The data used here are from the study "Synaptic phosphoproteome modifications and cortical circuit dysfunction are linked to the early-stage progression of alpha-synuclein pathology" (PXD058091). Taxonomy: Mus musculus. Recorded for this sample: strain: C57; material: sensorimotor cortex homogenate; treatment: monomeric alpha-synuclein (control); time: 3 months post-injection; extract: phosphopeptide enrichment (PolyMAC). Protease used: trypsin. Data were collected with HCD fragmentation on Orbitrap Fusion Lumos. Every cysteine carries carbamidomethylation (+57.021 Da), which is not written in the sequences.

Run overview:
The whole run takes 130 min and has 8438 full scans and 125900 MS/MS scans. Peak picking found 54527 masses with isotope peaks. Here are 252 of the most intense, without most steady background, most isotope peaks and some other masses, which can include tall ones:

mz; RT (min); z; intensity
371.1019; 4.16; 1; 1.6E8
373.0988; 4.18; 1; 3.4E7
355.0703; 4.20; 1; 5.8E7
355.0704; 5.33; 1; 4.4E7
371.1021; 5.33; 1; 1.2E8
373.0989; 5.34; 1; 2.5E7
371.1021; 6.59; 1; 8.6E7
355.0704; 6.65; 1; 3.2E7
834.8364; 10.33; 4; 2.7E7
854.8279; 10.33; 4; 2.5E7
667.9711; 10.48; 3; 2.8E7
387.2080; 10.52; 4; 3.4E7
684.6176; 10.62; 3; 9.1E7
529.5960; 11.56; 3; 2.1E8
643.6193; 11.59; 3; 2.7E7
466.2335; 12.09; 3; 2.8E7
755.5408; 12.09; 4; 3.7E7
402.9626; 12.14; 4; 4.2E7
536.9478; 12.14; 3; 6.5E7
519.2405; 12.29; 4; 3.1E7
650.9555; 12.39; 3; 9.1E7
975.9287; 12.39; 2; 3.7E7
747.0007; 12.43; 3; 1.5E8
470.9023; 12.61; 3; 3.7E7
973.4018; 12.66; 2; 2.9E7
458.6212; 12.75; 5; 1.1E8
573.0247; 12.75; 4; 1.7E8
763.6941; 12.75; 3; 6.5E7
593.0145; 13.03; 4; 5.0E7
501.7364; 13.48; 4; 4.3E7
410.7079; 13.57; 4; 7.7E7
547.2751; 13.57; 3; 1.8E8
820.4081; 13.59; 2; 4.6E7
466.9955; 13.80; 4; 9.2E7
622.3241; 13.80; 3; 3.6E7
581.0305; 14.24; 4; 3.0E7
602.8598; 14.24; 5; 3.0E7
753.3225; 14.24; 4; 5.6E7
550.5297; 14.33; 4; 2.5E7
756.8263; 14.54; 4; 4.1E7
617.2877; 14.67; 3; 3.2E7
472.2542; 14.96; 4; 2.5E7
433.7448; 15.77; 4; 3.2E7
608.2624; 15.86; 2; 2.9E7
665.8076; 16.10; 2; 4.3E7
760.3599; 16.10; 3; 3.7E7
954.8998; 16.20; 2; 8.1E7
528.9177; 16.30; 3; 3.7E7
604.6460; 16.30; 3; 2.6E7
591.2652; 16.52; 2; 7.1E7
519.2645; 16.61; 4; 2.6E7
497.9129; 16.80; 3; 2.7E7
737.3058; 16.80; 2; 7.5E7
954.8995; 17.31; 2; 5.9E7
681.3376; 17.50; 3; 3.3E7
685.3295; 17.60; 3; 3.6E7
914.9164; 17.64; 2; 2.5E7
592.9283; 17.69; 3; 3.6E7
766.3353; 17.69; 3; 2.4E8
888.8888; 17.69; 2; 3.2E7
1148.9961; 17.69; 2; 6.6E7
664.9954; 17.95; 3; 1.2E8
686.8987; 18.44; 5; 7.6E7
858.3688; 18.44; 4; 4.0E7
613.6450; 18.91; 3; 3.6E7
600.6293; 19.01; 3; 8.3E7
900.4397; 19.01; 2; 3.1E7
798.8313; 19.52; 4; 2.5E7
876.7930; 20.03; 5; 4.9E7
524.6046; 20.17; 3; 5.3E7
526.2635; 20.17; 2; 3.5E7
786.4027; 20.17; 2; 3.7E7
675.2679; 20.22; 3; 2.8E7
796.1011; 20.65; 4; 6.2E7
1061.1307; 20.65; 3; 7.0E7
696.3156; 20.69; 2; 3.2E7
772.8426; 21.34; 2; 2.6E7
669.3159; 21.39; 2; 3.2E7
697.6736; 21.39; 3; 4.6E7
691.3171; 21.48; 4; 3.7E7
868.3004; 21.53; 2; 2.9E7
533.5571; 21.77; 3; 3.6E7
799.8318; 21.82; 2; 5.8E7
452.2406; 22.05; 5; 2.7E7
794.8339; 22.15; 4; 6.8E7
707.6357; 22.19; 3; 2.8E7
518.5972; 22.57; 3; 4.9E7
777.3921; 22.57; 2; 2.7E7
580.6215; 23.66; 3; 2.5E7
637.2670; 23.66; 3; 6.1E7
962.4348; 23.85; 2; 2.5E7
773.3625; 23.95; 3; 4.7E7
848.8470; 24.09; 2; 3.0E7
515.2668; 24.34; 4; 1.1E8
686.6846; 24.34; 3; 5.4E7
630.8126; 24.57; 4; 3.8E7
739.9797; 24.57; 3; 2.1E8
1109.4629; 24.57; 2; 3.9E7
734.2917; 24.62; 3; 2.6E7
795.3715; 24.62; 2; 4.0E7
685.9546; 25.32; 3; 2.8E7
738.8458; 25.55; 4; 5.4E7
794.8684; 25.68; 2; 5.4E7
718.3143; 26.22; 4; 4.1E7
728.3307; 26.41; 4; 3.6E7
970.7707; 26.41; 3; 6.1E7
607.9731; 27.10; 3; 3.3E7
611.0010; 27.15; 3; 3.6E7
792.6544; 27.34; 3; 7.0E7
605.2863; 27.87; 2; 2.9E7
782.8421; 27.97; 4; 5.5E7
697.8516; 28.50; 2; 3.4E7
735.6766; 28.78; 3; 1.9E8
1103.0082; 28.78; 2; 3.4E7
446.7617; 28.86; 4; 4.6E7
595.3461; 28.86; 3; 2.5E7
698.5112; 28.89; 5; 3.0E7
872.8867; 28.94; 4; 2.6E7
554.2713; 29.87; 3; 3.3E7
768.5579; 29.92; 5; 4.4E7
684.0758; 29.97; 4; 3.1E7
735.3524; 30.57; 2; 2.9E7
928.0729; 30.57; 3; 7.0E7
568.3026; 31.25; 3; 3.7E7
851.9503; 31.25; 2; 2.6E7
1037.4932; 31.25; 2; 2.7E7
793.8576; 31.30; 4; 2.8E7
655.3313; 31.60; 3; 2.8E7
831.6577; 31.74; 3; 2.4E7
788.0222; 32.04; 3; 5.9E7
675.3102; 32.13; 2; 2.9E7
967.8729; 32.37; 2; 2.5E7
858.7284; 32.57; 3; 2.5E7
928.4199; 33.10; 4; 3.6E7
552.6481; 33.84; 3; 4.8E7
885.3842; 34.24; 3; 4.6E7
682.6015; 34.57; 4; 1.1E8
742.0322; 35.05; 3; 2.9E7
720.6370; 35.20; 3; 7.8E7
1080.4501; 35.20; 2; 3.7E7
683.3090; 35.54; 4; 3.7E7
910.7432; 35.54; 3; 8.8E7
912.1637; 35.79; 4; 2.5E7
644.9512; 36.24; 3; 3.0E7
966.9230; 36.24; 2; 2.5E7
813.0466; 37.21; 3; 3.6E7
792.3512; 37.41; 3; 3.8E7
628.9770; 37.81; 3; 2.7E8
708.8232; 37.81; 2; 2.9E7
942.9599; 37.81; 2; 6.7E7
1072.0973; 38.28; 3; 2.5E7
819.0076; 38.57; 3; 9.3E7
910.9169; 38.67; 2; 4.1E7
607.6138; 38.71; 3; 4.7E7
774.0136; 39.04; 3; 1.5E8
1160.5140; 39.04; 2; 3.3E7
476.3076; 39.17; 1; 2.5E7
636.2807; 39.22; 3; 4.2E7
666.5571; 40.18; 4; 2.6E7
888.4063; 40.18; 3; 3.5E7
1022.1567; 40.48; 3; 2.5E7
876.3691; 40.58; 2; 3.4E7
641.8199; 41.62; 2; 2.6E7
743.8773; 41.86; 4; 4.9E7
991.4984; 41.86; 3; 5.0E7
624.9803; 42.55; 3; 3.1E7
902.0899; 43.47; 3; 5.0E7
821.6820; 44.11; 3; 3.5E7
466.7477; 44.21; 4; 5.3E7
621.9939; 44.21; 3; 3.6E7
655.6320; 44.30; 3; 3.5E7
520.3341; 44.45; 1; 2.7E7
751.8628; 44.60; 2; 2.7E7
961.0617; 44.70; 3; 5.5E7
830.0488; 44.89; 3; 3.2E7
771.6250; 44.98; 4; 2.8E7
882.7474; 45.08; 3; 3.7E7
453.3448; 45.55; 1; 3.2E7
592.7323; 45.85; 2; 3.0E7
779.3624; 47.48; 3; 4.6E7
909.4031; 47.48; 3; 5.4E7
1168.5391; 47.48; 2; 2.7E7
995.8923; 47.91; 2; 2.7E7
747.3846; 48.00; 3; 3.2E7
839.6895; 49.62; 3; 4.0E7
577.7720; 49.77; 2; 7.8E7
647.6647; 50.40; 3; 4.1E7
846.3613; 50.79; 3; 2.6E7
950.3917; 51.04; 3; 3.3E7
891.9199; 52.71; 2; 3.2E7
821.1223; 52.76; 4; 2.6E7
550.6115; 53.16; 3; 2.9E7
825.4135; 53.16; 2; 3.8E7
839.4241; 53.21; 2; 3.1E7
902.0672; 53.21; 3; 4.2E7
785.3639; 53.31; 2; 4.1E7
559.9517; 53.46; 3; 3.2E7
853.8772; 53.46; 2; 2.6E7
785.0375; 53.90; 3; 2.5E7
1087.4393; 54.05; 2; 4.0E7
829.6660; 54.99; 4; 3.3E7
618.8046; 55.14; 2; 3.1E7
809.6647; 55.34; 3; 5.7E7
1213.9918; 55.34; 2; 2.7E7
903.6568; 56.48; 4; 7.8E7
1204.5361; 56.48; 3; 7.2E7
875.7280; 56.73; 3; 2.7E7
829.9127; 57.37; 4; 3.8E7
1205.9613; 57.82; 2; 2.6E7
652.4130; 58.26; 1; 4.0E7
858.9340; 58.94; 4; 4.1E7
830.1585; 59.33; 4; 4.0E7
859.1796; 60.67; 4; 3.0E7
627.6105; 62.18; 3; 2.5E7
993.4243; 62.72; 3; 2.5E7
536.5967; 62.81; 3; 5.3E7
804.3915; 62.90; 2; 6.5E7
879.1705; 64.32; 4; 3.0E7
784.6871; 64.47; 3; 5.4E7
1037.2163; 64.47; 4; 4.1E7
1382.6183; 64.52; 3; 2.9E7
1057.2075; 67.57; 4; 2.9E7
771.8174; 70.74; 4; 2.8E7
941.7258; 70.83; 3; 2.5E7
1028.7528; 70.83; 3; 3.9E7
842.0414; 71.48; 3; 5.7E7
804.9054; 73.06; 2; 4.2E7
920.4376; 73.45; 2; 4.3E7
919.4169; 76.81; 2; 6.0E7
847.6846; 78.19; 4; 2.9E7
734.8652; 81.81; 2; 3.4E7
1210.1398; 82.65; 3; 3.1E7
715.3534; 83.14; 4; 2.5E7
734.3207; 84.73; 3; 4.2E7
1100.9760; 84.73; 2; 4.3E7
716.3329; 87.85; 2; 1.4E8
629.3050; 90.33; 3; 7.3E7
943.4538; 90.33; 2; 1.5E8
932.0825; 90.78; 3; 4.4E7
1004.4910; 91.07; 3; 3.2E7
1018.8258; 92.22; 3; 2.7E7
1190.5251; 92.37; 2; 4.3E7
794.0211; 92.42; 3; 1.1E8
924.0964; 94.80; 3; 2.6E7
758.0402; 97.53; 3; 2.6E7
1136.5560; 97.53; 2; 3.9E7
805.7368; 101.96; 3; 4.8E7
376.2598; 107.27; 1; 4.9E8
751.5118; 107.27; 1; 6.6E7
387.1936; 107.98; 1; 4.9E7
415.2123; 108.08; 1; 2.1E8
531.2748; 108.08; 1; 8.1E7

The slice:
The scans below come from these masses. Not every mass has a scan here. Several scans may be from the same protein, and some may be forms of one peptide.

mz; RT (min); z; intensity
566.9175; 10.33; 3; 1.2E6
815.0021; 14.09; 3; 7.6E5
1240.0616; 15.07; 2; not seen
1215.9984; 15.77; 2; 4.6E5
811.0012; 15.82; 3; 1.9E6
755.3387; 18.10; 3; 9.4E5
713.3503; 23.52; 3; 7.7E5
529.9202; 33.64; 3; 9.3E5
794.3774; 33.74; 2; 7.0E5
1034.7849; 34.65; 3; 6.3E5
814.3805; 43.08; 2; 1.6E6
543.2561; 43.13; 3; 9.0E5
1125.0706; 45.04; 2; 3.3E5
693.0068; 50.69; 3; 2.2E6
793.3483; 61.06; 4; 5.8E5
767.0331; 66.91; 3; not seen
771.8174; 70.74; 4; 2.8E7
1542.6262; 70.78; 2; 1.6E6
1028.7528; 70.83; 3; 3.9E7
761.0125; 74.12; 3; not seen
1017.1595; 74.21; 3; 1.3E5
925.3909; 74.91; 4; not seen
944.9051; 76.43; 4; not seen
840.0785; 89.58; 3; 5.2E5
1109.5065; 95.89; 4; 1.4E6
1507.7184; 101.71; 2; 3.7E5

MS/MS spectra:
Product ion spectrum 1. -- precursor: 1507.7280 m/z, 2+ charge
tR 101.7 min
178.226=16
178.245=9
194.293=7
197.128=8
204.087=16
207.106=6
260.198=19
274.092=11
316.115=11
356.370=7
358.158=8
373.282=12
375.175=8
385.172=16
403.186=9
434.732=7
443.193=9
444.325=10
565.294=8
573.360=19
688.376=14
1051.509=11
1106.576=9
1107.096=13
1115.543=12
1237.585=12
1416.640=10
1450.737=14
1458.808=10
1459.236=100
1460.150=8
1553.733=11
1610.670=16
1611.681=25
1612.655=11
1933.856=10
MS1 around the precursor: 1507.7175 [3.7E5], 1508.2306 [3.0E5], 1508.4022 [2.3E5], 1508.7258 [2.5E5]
Peak assignments: 1611.681 b13 isotope, 573.360 y5, 260.198 y2, 1610.670 b13, 688.376 y6, 373.282 y3, 316.115 DEA internal, 444.325 y4, 1933.856 b16, 1106.576 y19-H3PO4++, 443.193 b4
Top hit: DVNNFDQDFTREEPILT(+79.97)LVDEAIIK
Assignment confidence: 90%
Could also be: n/a

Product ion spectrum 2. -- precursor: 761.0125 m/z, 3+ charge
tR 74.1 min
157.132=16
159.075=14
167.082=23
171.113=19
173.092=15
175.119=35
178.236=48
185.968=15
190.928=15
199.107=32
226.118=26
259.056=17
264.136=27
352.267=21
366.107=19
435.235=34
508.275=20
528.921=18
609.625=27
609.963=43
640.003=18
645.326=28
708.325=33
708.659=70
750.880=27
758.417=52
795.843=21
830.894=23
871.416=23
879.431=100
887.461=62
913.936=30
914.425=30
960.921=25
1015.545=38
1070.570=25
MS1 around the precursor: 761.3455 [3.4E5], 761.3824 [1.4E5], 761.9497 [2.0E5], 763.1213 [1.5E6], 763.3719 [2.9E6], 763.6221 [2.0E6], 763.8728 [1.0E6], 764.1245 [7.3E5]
Peak assignments: 1015.545 y8, 175.119 y1, 199.107 PT internal, 913.936 y15-H3PO4++, 645.326 y5, 750.880 y12++, 830.894 y13++, 508.275 y8++, 171.113 PT-CO internal, 159.075 b2
Top hit: SAPTS(+79.97)PCDQELKELENNIR
Assignment confidence: 95%
Could also be: n/a

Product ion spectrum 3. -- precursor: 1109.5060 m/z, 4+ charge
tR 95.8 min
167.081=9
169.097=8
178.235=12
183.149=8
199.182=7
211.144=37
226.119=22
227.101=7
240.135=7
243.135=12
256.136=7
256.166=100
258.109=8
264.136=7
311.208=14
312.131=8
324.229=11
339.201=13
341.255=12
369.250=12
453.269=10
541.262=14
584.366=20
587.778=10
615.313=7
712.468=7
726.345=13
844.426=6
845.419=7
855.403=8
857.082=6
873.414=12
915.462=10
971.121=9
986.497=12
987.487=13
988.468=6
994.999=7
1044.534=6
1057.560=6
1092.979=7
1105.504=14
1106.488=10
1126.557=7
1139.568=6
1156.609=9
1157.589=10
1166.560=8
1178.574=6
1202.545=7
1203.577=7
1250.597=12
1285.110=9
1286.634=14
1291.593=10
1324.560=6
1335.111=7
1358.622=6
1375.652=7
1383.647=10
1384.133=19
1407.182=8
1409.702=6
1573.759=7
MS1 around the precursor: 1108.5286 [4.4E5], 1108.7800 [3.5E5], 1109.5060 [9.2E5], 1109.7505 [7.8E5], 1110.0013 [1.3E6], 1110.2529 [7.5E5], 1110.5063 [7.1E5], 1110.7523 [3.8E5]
Peak assignments: 256.166 b3, 226.119 PAG internal, 584.366 y5, 1384.133 y24++, 541.262 PAGLSD internal, 339.201 IPAG internal, 243.135 y2-H2O, 341.255 a4, 369.250 b4, 324.229 LIP internal, 453.269 PLLE internal, 1383.647 y25-H3PO4++, 258.109 EAG internal, 1335.111 y24-H3PO4++, 712.468 y6, 1057.560 y9, 1178.574 y21-H3PO4++
Top hit: AALIPAGLSDGQFYS(+79.97)PPESEAGS(+79.97)EEEAEEKQESEKPLLEL
Assignment confidence: 10%
Could also be: AALIPAGLSDGQFYS(+79.97)PPESEAGSEEEAEEKQES(+79.97)EKPLLEL (prob. 10%); AALIPAGLS(+79.97)DGQFYSPPESEAGS(+79.97)EEEAEEKQESEKPLLEL (prob. 10%); AALIPAGLS(+79.97)DGQFYSPPESEAGSEEEAEEKQES(+79.97)EKPLLEL (prob. 10%)
Same sequence; the site is what is uncertain.

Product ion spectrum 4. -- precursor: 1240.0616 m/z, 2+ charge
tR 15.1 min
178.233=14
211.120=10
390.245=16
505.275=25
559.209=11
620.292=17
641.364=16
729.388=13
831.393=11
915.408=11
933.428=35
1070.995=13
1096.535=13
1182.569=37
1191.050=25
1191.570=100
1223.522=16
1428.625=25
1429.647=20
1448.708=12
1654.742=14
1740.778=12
Peak assignments: 933.428 y8, 1191.050 precursor-H3PO4++, 1428.625 y14-H3PO4, 505.275 y4, 620.292 y5, 641.364 b7, 390.245 y3, 1740.778 y17-H3PO4, 1448.708 b16-H3PO4, 915.408 y8-H2O
Top hit: KLAAGAESPQPASGNS(+79.97)PSEDDRSK
Assignment confidence: 85%
Could also be: KLAAGAESPQPAS(+79.97)GNSPSEDDRSK (prob. 5%)
Same sequence; the site is what is uncertain.

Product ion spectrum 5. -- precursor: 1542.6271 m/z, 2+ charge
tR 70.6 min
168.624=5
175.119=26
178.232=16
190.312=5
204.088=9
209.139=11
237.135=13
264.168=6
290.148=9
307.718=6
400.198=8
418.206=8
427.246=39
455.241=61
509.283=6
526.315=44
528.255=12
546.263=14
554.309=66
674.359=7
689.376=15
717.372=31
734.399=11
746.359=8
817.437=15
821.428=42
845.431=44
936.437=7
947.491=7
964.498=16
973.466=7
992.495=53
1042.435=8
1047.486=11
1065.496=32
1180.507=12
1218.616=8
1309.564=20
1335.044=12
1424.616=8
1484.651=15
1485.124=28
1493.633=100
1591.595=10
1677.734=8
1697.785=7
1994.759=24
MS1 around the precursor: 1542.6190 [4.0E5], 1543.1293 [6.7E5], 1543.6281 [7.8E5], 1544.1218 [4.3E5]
Peak assignments: 1493.633 b12, 554.309 b5, 455.241 b4, 992.495 b8, 526.315 a5, 845.431 b7, 821.428 y6, 427.246 a4, 1065.496 y8, 717.372 b6, 175.119 y1, 1994.759 y16-H3PO4, 1309.564 y10, 964.498 a8, 689.376 a6, 817.437 a7, 546.263 y4, 237.135 HV internal, 528.255 y4-H2O, 1180.507 y9, 1335.044 y21-H3PO4++, 1047.486 y8-H2O, 209.139 HV-CO internal, 1591.595 y12, 290.148 y2, 400.198 y3-H2O, 418.206 y3, 674.359 y5
Top hit: FGIHVYQFPECDS(+79.97)DEDEDFKQQDR
Assignment confidence: 99%
Could also be: n/a

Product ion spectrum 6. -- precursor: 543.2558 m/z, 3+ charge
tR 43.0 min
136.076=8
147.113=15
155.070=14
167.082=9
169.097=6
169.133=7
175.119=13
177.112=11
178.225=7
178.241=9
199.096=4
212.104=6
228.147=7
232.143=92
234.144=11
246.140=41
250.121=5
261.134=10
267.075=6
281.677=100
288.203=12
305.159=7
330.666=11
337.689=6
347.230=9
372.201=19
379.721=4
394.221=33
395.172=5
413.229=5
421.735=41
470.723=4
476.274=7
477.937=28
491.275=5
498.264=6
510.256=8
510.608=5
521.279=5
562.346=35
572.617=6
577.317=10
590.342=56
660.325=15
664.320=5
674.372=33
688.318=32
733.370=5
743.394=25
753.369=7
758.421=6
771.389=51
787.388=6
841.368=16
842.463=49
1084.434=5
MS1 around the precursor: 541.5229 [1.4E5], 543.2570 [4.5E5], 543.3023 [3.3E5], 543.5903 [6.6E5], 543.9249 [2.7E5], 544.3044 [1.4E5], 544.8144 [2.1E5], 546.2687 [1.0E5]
Peak assignments: 590.342 b6-H3PO4, 842.463 y8-H3PO4, 421.735 y8-H3PO4++, 246.140 b5-H3PO4++, 394.221 b4-H3PO4, 674.372 y6, 688.318 b6, 743.394 y7-H3PO4, 372.201 y7-H3PO4++, 841.368 y7, 147.113 y1, 660.325 a6, 234.144 y2, 577.317 y5, 347.230 y3, 476.274 y4, 228.147 b2, 337.689 y6++, 787.388 b7, 169.097 AP internal, 267.075 VS(+79.97) internal, 491.275 b5-H3PO4, 470.723 y8++
Top hit: RAPS(+79.97)PVVS(+79.97)PTELSK
Assignment confidence: 99%
Could also be: n/a

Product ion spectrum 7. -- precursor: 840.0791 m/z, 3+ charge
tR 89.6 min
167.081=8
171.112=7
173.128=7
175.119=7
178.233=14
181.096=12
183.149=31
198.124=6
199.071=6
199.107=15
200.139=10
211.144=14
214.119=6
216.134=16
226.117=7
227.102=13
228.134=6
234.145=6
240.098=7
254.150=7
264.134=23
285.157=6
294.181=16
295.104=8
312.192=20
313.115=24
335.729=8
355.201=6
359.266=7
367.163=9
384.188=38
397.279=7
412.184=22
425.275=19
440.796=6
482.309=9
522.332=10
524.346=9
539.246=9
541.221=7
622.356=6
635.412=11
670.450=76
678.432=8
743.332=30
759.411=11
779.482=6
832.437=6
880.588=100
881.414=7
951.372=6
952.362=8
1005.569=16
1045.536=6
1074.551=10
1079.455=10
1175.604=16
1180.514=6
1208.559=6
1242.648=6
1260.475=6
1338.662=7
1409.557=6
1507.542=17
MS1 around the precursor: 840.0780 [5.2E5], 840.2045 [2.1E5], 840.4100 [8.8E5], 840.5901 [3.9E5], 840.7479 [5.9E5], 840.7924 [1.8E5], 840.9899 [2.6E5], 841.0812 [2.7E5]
Peak assignments: 880.588 y8, 670.450 y6, 384.188 a4, 313.115 b3, 412.184 b4, 312.192 IPT internal, 425.275 IPTI internal, 1507.542 b13-H2O, 294.181 IPT-H2O internal, 635.412 PIPTII internal, 522.332 PIPTI internal, 1079.455 b10-H3PO4, 524.346 PTIIV internal, 295.104 b3-H2O, 335.729 y6++, 541.221 b5, 359.266 y3, 1260.475 b11-H2O, 1180.514 b11-H3PO4, 951.372 b9-H3PO4, 355.201 PEK internal, 199.071 b2, 440.796 y8++
Top hit: (-17.03)-QSNVEDS(+79.97)PEKTCSIPIPTIIVK
Assignment confidence: 85%
Could also be: n/a

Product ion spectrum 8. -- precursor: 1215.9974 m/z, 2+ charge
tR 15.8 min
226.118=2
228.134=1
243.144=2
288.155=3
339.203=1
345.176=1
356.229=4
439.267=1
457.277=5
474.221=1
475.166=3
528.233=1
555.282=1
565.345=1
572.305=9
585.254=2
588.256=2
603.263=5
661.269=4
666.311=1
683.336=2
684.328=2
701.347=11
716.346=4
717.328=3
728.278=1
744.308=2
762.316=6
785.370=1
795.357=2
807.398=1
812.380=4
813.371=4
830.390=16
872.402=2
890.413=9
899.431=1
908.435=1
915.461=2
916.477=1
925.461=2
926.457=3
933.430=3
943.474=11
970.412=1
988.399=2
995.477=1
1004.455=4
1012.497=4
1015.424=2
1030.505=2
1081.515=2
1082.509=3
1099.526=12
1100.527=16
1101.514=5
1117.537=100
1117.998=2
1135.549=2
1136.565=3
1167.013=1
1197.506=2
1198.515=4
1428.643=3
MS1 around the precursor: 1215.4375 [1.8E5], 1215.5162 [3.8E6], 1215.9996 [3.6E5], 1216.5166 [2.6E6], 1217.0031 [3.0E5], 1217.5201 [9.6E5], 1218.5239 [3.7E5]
Peak assignments: 603.263 y5-NH3, 933.430 y8, 1428.643 y14-H3PO4, 1167.013 precursor-H3PO4++, 807.398 b9-H3PO4
Top hit: LAAGAES(+79.97)PQPASGNS(+79.97)PSEDDRSK
Assignment confidence: 45%
Could also be: LAAGAES(+79.97)PQPAS(+79.97)GNSPSEDDRSK (prob. 10%)
Same sequence; the site is what is uncertain.

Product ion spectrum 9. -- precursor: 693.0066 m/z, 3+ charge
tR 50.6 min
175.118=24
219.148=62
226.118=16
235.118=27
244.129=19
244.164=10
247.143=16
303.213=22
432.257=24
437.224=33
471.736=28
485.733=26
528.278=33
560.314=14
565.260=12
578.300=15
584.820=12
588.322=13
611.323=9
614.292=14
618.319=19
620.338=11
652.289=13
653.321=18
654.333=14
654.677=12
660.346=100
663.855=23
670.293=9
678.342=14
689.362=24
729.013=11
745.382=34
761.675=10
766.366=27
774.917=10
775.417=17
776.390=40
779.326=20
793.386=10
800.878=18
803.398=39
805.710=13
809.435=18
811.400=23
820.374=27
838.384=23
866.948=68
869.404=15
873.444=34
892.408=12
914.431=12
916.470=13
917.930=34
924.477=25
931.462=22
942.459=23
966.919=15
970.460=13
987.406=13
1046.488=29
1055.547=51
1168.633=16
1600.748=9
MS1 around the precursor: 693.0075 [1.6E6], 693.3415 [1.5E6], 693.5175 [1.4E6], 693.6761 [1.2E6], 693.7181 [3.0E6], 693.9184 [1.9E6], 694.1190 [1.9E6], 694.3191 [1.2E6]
Peak assignments: 660.346 precursor-H3PO4+++, 866.948 y15-H3PO4++, 219.148 a2, 1055.547 y9-H3PO4, 776.390 y6, 745.382 y13-H3PO4++, 873.444 y7, 437.224 y7++, 528.278 y9-H3PO4++, 471.736 y8-H3PO4++, 924.477 b8, 175.118 y1, 689.362 y5, 432.257 y3, 942.459 y8-H3PO4, 663.855 y12-H3PO4++, 811.400 b7, 303.213 y2, 244.129 DK internal, 809.435 y14-H3PO4++, 653.321 b5, 1168.633 y10-H3PO4, 247.143 b2, 560.314 y4, 916.470 y16-H3PO4++, 584.820 y10-H3PO4++, 620.338 y11-H3PO4++, 793.386 b7-H2O
Top hit: FVDKYSALLS(+79.97)PSEQEKR
Assignment confidence: 99%
Could also be: n/a

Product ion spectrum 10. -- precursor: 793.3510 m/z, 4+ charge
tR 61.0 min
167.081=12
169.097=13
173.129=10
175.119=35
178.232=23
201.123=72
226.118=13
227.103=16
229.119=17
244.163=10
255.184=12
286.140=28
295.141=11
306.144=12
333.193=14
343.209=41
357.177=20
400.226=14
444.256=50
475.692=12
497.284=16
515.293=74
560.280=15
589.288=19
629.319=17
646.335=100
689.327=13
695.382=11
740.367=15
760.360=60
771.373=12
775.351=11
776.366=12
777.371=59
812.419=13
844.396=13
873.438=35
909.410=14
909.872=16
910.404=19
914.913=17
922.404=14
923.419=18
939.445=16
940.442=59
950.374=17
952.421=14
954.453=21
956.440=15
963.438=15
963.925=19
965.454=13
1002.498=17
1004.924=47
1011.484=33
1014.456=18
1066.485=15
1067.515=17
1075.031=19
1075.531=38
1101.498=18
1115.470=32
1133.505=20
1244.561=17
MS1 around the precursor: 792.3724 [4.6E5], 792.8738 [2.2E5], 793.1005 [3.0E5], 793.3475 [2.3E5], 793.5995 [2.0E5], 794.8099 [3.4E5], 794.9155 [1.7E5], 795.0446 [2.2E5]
Peak assignments: 646.335 y6, 515.293 y5, 201.123 LS internal, 760.360 y7-NH3, 940.442 y8, 777.371 y7, 444.256 y4, 1004.924 b19-H2O++, 343.209 y3, 175.119 y1, 1011.484 y9, 286.140 b5-H2O++, 589.288 b5, 923.419 y8-NH3, 629.319 y6-NH3, 497.284 y5-H2O, 227.103 b2-NH3, 226.118 b2-H2O, 169.097 PA internal, 295.141 b5++, 173.129 LS-CO internal
Top hit: DKAHHPLSGS(+79.97)PEENSSTATMAYMMATPAR with an M+2 precursor
Assignment confidence: 45%
Could also be: DKAHHPLSGSPEENSSTAT(+79.97)MAYMMATPAR with an M+2 precursor (prob. 15%); DKAHHPLS(+79.97)GSPEENSSTATMAYMMATPAR with an M+2 precursor (prob. 10%); DKAHHPLSGSPEENSS(+79.97)TATMAYMMATPAR with an M+2 precursor (prob. 5%)
Same sequence; the site is what is uncertain.

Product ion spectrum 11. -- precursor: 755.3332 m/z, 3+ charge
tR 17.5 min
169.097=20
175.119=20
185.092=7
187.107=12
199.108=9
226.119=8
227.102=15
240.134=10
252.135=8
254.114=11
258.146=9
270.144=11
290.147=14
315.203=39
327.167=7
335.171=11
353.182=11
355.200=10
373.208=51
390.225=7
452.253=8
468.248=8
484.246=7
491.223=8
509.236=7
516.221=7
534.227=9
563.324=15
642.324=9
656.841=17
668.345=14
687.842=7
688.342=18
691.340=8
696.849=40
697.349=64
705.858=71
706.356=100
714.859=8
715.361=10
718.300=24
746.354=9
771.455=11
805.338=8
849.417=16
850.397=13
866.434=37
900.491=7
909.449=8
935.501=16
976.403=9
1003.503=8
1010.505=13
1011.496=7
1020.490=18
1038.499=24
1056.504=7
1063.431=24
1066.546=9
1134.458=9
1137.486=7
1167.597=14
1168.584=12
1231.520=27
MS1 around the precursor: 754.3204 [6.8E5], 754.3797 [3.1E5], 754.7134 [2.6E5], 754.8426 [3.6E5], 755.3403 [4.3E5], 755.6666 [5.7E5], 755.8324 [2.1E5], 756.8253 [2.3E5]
Against scan 4, the neutral mass is about 215.13 Da lighter. Shifted by that mass: that scan's y3 to 175.119 (y1 here), y4 to 290.147 (y2 here), y8 to 718.300 (y6 here).
Peak assignments: 1231.520 y12, 718.300 y6, 1063.431 y10, 175.119 y1, 935.501 b10-H3PO4, 290.147 y2, 976.403 y9, 1134.458 y11, 468.248 b10-H3PO4++, 805.338 y7
Top hit: KLAAGAES(+79.97)PQPASGNSPSEDDR
Assignment confidence: 90%
Could also be: n/a

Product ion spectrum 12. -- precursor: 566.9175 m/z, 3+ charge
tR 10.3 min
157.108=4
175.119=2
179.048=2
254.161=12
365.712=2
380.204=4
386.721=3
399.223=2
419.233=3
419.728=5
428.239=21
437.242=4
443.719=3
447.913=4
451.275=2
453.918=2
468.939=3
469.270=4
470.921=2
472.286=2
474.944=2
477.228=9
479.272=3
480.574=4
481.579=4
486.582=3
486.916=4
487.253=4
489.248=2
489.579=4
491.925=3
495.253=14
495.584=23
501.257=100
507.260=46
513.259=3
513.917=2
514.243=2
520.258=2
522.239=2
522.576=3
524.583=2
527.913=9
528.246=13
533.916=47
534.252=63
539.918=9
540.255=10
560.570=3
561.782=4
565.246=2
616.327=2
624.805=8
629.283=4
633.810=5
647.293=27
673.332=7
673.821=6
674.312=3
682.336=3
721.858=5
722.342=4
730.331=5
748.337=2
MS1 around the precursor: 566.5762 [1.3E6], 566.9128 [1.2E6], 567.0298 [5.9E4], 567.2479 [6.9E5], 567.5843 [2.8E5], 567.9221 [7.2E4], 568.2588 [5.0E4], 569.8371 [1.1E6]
Peak assignments: 534.252 precursor-H3PO4+++, 624.805 y10-H3PO4++, 673.332 y11-H3PO4++, 721.858 y12-H3PO4++, 419.728 y6++, 157.108 y1-H2O, 682.336 y5, 175.119 y1
Top hit: ASPPEDS(+79.97)PRRALS(+79.97)R
Assignment confidence: 50%
Could also be: AS(+79.97)PPEDS(+79.97)PRRALSR (prob. 20%); AS(+79.97)PPEDSPRRALS(+79.97)R (prob. 15%)
Same sequence; the site is what is uncertain.

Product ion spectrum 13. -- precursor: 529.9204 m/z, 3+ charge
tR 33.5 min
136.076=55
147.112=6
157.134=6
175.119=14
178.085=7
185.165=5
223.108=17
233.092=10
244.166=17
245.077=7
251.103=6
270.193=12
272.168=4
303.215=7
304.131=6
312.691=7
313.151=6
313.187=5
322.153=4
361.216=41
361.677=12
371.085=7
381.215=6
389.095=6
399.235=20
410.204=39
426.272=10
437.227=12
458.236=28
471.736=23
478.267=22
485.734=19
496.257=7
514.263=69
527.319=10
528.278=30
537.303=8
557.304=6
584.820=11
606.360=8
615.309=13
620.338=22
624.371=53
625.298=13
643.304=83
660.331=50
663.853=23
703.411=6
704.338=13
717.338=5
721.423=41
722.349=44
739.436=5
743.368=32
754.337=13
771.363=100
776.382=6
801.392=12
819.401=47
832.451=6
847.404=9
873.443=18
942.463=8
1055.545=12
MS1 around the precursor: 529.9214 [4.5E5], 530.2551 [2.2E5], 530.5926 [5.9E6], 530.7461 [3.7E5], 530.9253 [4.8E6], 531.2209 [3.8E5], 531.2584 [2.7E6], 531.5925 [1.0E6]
Against scan 9, this peptide measures about 489.26 Da lighter. The peaks in common include that scan's y1, y2, y6, y7 and y7++.
Peak assignments: 136.076 Imm-Y, 660.331 y11-H2O++, 528.278 y9-H3PO4++, 471.736 y8-H3PO4++, 663.853 y12-H3PO4++, 620.338 y11-H3PO4++, 873.443 y7, 223.108 a2, 175.119 y1, 625.298 y10-NH3++, 704.338 y12-NH3++, 1055.545 y9-H3PO4, 437.227 y7++, 584.820 y10-H3PO4++, 233.092 b2-H2O, 942.463 y8-H3PO4, 303.215 y2, 304.131 b3-H2O, 251.103 b2, 776.382 y6
Top hit: YSALLS(+79.97)PSEQEKR
Assignment confidence: 99%
Could also be: n/a

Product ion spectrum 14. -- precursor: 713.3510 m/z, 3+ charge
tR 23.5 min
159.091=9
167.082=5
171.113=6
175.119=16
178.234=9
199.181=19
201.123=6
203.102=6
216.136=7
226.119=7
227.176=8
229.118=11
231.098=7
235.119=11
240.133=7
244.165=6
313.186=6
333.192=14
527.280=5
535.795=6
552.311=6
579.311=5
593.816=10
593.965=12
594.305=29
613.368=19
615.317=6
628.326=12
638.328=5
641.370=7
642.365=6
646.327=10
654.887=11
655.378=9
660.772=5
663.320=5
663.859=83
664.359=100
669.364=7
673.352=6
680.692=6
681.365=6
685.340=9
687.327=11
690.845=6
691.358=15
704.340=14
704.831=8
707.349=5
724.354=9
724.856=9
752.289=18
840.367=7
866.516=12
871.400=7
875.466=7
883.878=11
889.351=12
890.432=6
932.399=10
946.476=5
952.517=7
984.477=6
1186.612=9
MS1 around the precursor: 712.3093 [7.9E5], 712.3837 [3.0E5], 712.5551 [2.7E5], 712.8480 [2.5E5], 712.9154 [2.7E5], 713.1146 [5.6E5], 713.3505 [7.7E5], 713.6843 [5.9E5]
Peak assignments: no ion series assigned
Top hit: unknown

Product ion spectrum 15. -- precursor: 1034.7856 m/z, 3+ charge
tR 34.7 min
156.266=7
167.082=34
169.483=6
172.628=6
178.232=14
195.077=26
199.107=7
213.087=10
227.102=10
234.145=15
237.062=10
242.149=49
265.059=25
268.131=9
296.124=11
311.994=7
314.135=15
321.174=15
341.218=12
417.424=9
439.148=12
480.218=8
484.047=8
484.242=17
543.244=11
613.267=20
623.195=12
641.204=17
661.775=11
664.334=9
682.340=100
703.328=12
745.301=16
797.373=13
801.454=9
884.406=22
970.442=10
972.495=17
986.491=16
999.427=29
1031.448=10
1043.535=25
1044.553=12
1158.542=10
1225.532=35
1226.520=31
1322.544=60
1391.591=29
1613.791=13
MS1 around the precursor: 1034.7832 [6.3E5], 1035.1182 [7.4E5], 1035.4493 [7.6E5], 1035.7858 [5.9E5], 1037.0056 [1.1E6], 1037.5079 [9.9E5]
Peak assignments: 682.340 y6, 242.149 b2, 1225.532 y11, 999.427 y9, 1391.591 b26++, 1043.535 b10, 265.059 PS(+79.97) internal, 884.406 y8, 613.267 y11++, 484.242 y4, 972.495 b9, 745.301 y13++, 321.174 y3, 314.135 PDT internal, 234.145 y2, 1613.791 b16, 797.373 y7, 341.218 b3, 296.124 PDT-H2O internal, 213.087 PD internal, 237.062 PS(+79.97)-CO internal, 227.102 EP internal, 664.334 y6-H2O, 199.107 PT internal
Top hit: IQVSSEKEAAPDTGAEPS(+79.97)PEDSDPTYSSK
Assignment confidence: 90%
Could also be: n/a

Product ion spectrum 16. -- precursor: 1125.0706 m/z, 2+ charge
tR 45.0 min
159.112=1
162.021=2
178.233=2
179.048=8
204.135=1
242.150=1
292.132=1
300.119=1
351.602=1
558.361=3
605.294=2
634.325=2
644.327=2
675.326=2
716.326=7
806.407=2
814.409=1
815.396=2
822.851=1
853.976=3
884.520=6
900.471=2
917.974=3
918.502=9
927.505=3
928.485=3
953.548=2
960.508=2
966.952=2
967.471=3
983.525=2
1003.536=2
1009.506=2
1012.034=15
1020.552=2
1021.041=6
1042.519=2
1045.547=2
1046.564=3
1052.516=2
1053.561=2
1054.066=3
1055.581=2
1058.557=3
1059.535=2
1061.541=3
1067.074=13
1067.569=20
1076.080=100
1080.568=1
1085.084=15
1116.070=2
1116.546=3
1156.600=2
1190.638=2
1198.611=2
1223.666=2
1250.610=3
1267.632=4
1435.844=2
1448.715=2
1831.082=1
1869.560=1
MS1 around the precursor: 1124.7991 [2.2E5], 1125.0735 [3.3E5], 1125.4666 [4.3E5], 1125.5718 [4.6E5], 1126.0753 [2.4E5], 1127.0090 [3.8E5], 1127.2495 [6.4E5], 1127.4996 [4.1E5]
Peak assignments: 1076.080 precursor-H3PO4++, 918.502 y16-H3PO4++, 716.326 b6, 884.520 y8, 1267.632 b11-H3PO4, 1116.546 precursor-NH3++, 917.974 b16-H3PO4++, 853.976 y15-H3PO4++, 928.485 b8, 558.361 y5, 634.325 b11-H3PO4++, 1116.070 precursor-H2O++, 1042.519 b9, 953.548 y9-H3PO4, 1223.666 y11-H3PO4, 966.952 b16++, 1435.844 y13-H3PO4, 1198.611 b10, 815.396 b7, 204.135 y2, 242.150 QL internal, 159.112 a2
Top hit: SVEERDVINRS(+79.97)PTQLQLGK
Assignment confidence: 99%
Could also be: n/a

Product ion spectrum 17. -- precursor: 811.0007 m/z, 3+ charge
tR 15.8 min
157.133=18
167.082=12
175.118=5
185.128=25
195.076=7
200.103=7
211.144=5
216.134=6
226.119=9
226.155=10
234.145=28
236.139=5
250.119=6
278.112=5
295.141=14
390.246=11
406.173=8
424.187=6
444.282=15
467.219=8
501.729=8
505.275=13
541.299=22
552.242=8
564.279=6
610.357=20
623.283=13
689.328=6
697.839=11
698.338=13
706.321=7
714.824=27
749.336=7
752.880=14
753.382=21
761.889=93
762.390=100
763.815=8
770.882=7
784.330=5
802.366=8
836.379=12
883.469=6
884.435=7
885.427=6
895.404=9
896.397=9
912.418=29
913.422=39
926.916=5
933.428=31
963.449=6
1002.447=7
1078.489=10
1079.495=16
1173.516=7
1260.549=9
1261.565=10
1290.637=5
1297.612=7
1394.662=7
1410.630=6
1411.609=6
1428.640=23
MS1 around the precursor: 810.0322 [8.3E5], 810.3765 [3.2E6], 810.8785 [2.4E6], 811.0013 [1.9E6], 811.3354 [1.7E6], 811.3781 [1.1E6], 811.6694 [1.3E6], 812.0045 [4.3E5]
Against scan 4, the neutral mass is about 48.13 Da lighter. Recurring here: that scan's y3, y4 and y8.
Peak assignments: 933.428 y8, 234.145 y2, 714.824 y14-H3PO4++, 185.128 b2, 1428.640 y14-H3PO4, 157.133 a2, 505.275 y4, 836.379 y7, 390.246 y3, 1260.549 y12-H3PO4, 467.219 y8++, 501.729 y9-H3PO4++, 763.815 y14++, 1002.447 b10, 200.103 AAG internal, 749.336 y6, 1173.516 y11-H3PO4, 216.134 y2-H2O
Top hit: LAAGAES(+79.97)PQPASGNS(+79.97)PSEDDRSK
Assignment confidence: 95%
Could also be: LAAGAES(+79.97)PQPAS(+79.97)GNSPSEDDRSK (prob. 5%)
Same sequence; the site is what is uncertain.

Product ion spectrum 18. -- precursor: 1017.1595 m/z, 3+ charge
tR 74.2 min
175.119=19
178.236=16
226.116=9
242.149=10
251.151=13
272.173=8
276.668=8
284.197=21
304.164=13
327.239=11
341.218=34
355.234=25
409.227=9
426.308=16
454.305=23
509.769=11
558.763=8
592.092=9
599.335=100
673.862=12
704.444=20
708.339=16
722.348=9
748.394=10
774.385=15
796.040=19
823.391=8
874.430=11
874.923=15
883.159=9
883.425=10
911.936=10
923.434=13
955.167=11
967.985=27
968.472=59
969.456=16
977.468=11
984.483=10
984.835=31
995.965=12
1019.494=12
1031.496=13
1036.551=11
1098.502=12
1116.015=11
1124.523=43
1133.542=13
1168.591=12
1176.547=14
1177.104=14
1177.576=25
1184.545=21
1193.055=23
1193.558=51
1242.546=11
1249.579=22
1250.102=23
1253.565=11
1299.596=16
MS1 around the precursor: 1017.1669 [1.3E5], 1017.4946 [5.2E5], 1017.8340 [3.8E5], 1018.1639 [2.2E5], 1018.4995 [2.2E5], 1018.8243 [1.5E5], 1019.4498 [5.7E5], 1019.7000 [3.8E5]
Peak assignments: 599.335 y5, 1193.558 y22-H3PO4++ isotope, 1124.523 y21-H3PO4++, 341.218 GIAV internal, 355.234 b4, 1193.055 y22-H3PO4++, 454.305 b5, 1249.579 y23-H3PO4++, 284.197 b3, 704.444 b7, 175.119 y1, 426.308 a5, 774.385 y14-H3PO4++, 1031.496 y19-H3PO4++, 251.151 IH internal, 923.434 y16++, 995.965 y18-H3PO4++, 1098.502 y9-H2O, 509.769 y9-H3PO4++, 327.239 a4, 874.430 y16-H3PO4++, 242.149 GIA internal, 984.483 precursor-H3PO4+++, 722.348 y12++, 823.391 y14++, 558.763 y9++
Top hit: LGIAVIHGEAQDAESDLVDGRHS(+79.97)PPMVR
Assignment confidence: 98%
Could also be: n/a

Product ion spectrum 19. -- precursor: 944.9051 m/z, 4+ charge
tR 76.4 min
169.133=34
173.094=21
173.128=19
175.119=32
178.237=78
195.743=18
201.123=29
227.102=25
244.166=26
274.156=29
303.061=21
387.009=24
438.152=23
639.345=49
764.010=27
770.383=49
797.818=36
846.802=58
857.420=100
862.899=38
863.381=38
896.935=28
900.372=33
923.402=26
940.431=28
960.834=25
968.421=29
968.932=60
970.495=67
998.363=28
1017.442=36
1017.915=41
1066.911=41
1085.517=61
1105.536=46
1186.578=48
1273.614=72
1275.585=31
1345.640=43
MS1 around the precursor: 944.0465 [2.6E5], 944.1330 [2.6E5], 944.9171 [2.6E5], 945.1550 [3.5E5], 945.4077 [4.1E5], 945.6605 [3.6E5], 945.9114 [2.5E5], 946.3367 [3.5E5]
Peak assignments: 857.420 y7, 1273.614 y11, 970.495 y8, 1085.517 y9, 846.802 b16-NH3++, 770.383 y6, 639.345 y5, 1186.578 y10, 175.119 y1, 998.363 b10-H3PO4
Top hit: SSSRGSS(+79.97)EAS(+79.97)PSRDASPGGPGGPGFASTDISMYTLSR
Assignment confidence: 10%
Could also be: S(+79.97)SSRGSSEAS(+79.97)PSRDASPGGPGGPGFASTDISMYTLSR (prob. 10%); SSSRGS(+79.97)SEAS(+79.97)PSRDASPGGPGGPGFASTDISMYTLSR (prob. 10%); SSS(+79.97)RGSSEAS(+79.97)PSRDASPGGPGGPGFASTDISMYTLSR (prob. 5%)
Same sequence; the site is what is uncertain.

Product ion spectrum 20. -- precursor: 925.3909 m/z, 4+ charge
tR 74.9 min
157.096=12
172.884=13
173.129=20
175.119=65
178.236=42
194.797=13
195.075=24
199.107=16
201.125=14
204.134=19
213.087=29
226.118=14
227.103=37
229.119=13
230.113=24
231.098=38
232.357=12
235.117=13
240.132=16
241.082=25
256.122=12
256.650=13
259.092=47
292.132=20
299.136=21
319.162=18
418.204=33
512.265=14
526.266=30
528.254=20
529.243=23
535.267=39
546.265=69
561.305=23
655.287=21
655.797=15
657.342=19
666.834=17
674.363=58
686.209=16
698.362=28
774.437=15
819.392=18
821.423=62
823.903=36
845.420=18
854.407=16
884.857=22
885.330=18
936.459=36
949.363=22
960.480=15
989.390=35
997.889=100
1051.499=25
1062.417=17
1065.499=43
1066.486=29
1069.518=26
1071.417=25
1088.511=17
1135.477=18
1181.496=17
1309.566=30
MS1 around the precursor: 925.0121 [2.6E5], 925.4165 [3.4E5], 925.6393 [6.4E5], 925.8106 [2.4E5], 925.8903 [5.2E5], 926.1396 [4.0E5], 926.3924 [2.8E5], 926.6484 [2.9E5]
Compared with scan 5, this peptide measures about 614.29 Da heavier. The peaks in common include scan 5's y1, y3, y4, y5, y6, y8 and y10. Shifted by that mass: that scan's b4 to 1069.518 (b9 here).
Peak assignments: 997.889 y16-H3PO4++, 546.265 y4, 175.119 y1, 821.423 y6, 674.363 y5, 259.092 b2, 1065.499 y8, 535.267 b9++, 231.098 a2, 227.103 PE internal, 936.459 y7, 418.204 y3, 526.266 b9-H2O++, 1309.566 y10, 1069.518 b9, 241.082 b2-H2O, 1071.417 y17-H3PO4++, 529.243 y4-NH3, 949.363 y15-H3PO4++, 655.287 y10++, 528.254 y4-H2O, 657.342 y5-NH3, 819.392 b7, 199.107 PE-CO internal, 201.125 ID-CO internal, 229.119 ID internal
Top hit: EEIDKFGIHVYQFPECDS(+79.97)DEDEDFKQQDR
Assignment confidence: 99%
Could also be: n/a

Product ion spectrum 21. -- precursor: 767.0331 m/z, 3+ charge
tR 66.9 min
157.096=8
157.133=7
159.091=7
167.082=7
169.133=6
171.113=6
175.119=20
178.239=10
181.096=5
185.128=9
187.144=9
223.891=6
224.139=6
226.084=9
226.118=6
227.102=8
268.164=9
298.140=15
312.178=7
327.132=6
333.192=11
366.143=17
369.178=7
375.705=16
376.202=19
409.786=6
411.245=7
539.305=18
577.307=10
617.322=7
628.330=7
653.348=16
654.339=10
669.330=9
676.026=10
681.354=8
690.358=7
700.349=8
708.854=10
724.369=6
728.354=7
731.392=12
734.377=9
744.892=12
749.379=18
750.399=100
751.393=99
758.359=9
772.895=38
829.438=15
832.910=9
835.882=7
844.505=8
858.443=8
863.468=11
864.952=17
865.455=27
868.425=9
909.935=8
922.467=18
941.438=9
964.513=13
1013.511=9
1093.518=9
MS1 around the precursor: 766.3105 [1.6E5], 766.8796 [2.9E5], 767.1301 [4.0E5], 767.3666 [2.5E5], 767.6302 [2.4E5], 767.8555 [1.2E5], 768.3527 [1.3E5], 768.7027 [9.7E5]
Peak assignments: 772.895 y13++, 865.455 y15++ isotope, 922.467 y16++, 864.952 y15++, 829.438 y14++, 333.192 y2, 577.307 y4, 1013.511 y18-H2O++, 159.091 Imm-W
Top hit: S(+79.97)SSLDALGPARKEEEAPFWK with an M+1 precursor
Assignment confidence: 60%
Could also be: SS(+79.97)SLDALGPARKEEEAPFWK with an M+1 precursor (prob. 15%); SSS(+79.97)LDALGPARKEEEAPFWK with an M+1 precursor (prob. 10%)
Same sequence; the site is what is uncertain.

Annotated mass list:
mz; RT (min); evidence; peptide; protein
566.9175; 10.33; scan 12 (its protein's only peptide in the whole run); ASPPEDS(+79.97)PRRALS(+79.97)R (site uncertain); UPF0450 protein C17orf58 homolog (Q08AU9) (rests on one peptide)
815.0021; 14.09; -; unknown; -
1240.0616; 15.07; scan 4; KLAAGAESPQPASGNS(+79.97)PSEDDRSK (site uncertain); Prkce
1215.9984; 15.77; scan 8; LAAGAES(+79.97)PQPASGNS(+79.97)PSEDDRSK (only a guess); Prkce, if the peptide is right
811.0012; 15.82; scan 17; LAAGAES(+79.97)PQPASGNS(+79.97)PSEDDRSK (site uncertain); Prkce
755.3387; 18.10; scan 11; KLAAGAES(+79.97)PQPASGNSPSEDDR; Prkce
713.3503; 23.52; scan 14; unknown; -
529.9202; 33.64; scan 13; YSALLS(+79.97)PSEQEKR; Acap2
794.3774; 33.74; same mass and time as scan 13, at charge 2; YSALLS(+79.97)PSEQEKR; Acap2
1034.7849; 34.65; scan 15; IQVSSEKEAAPDTGAEPS(+79.97)PEDSDPTYSSK; Ccar2
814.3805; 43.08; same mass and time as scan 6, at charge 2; RAPS(+79.97)PVVS(+79.97)PTELSK; Shank2
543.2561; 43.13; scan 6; RAPS(+79.97)PVVS(+79.97)PTELSK; Shank2
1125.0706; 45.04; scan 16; SVEERDVINRS(+79.97)PTQLQLGK; Arhgap32
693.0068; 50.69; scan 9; FVDKYSALLS(+79.97)PSEQEKR; Acap2
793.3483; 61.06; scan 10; DKAHHPLSGS(+79.97)PEENSSTATMAYMMATPAR with an M+2 precursor (only a guess); Arhgap32, if the peptide is right
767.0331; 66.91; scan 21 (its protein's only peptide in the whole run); S(+79.97)SSLDALGPARKEEEAPFWK with an M+1 precursor (site uncertain); Uncharacterized protein C1orf198 homolog (Q8C3W1) (rests on one peptide)
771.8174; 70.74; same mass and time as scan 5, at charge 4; FGIHVYQFPECDS(+79.97)DEDEDFKQQDR; Septin5
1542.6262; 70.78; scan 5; FGIHVYQFPECDS(+79.97)DEDEDFKQQDR; Septin5
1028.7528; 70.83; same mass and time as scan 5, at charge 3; FGIHVYQFPECDS(+79.97)DEDEDFKQQDR; Septin5
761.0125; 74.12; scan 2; SAPTS(+79.97)PCDQELKELENNIR; Prkce
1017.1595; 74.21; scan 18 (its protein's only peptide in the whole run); LGIAVIHGEAQDAESDLVDGRHS(+79.97)PPMVR; Prpsap2 (rests on one peptide)
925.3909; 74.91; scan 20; EEIDKFGIHVYQFPECDS(+79.97)DEDEDFKQQDR; Septin5
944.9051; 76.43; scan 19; SSSRGSS(+79.97)EAS(+79.97)PSRDASPGGPGGPGFASTDISMYTLSR (only a guess); Cacng8, if the peptide is right
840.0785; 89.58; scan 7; (-17.03)-QSNVEDS(+79.97)PEKTCSIPIPTIIVK; Shank2
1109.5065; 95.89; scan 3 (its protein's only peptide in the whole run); AALIPAGLSDGQFYS(+79.97)PPESEAGS(+79.97)EEEAEEKQESEKPLLEL (only a guess); Stard3nl, if the peptide is right (rests on one peptide)
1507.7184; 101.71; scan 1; DVNNFDQDFTREEPILT(+79.97)LVDEAIIK; Prkce

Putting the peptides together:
- Scans 1, 2, 4, 11 and 17: 5 peptides of Protein kinase C epsilon type (Prkce, P16054). These scans cover residues 322-364 and 694-718 of its 737 residues. Scan 8 may belong here too.
- Scans 5 and 20: 2 peptides of Septin-5 (Septin5, Q9Z2Q6). These scans cover residues 208-236 of its 369 residues.
- Scans 6 and 7: 2 peptides of SH3 and multiple ankyrin repeat domains protein 2 (Shank2, Q80Z38). These scans cover residues 642-663 and 1331-1344 of its 1476 residues.
- Scans 9 and 13: 2 peptides of Arf-GAP with coiled-coil, ANK repeat and PH domain-containing protein 2 (Acap2, Q6ZQK5). These scans cover residues 512-528 of its 770 residues.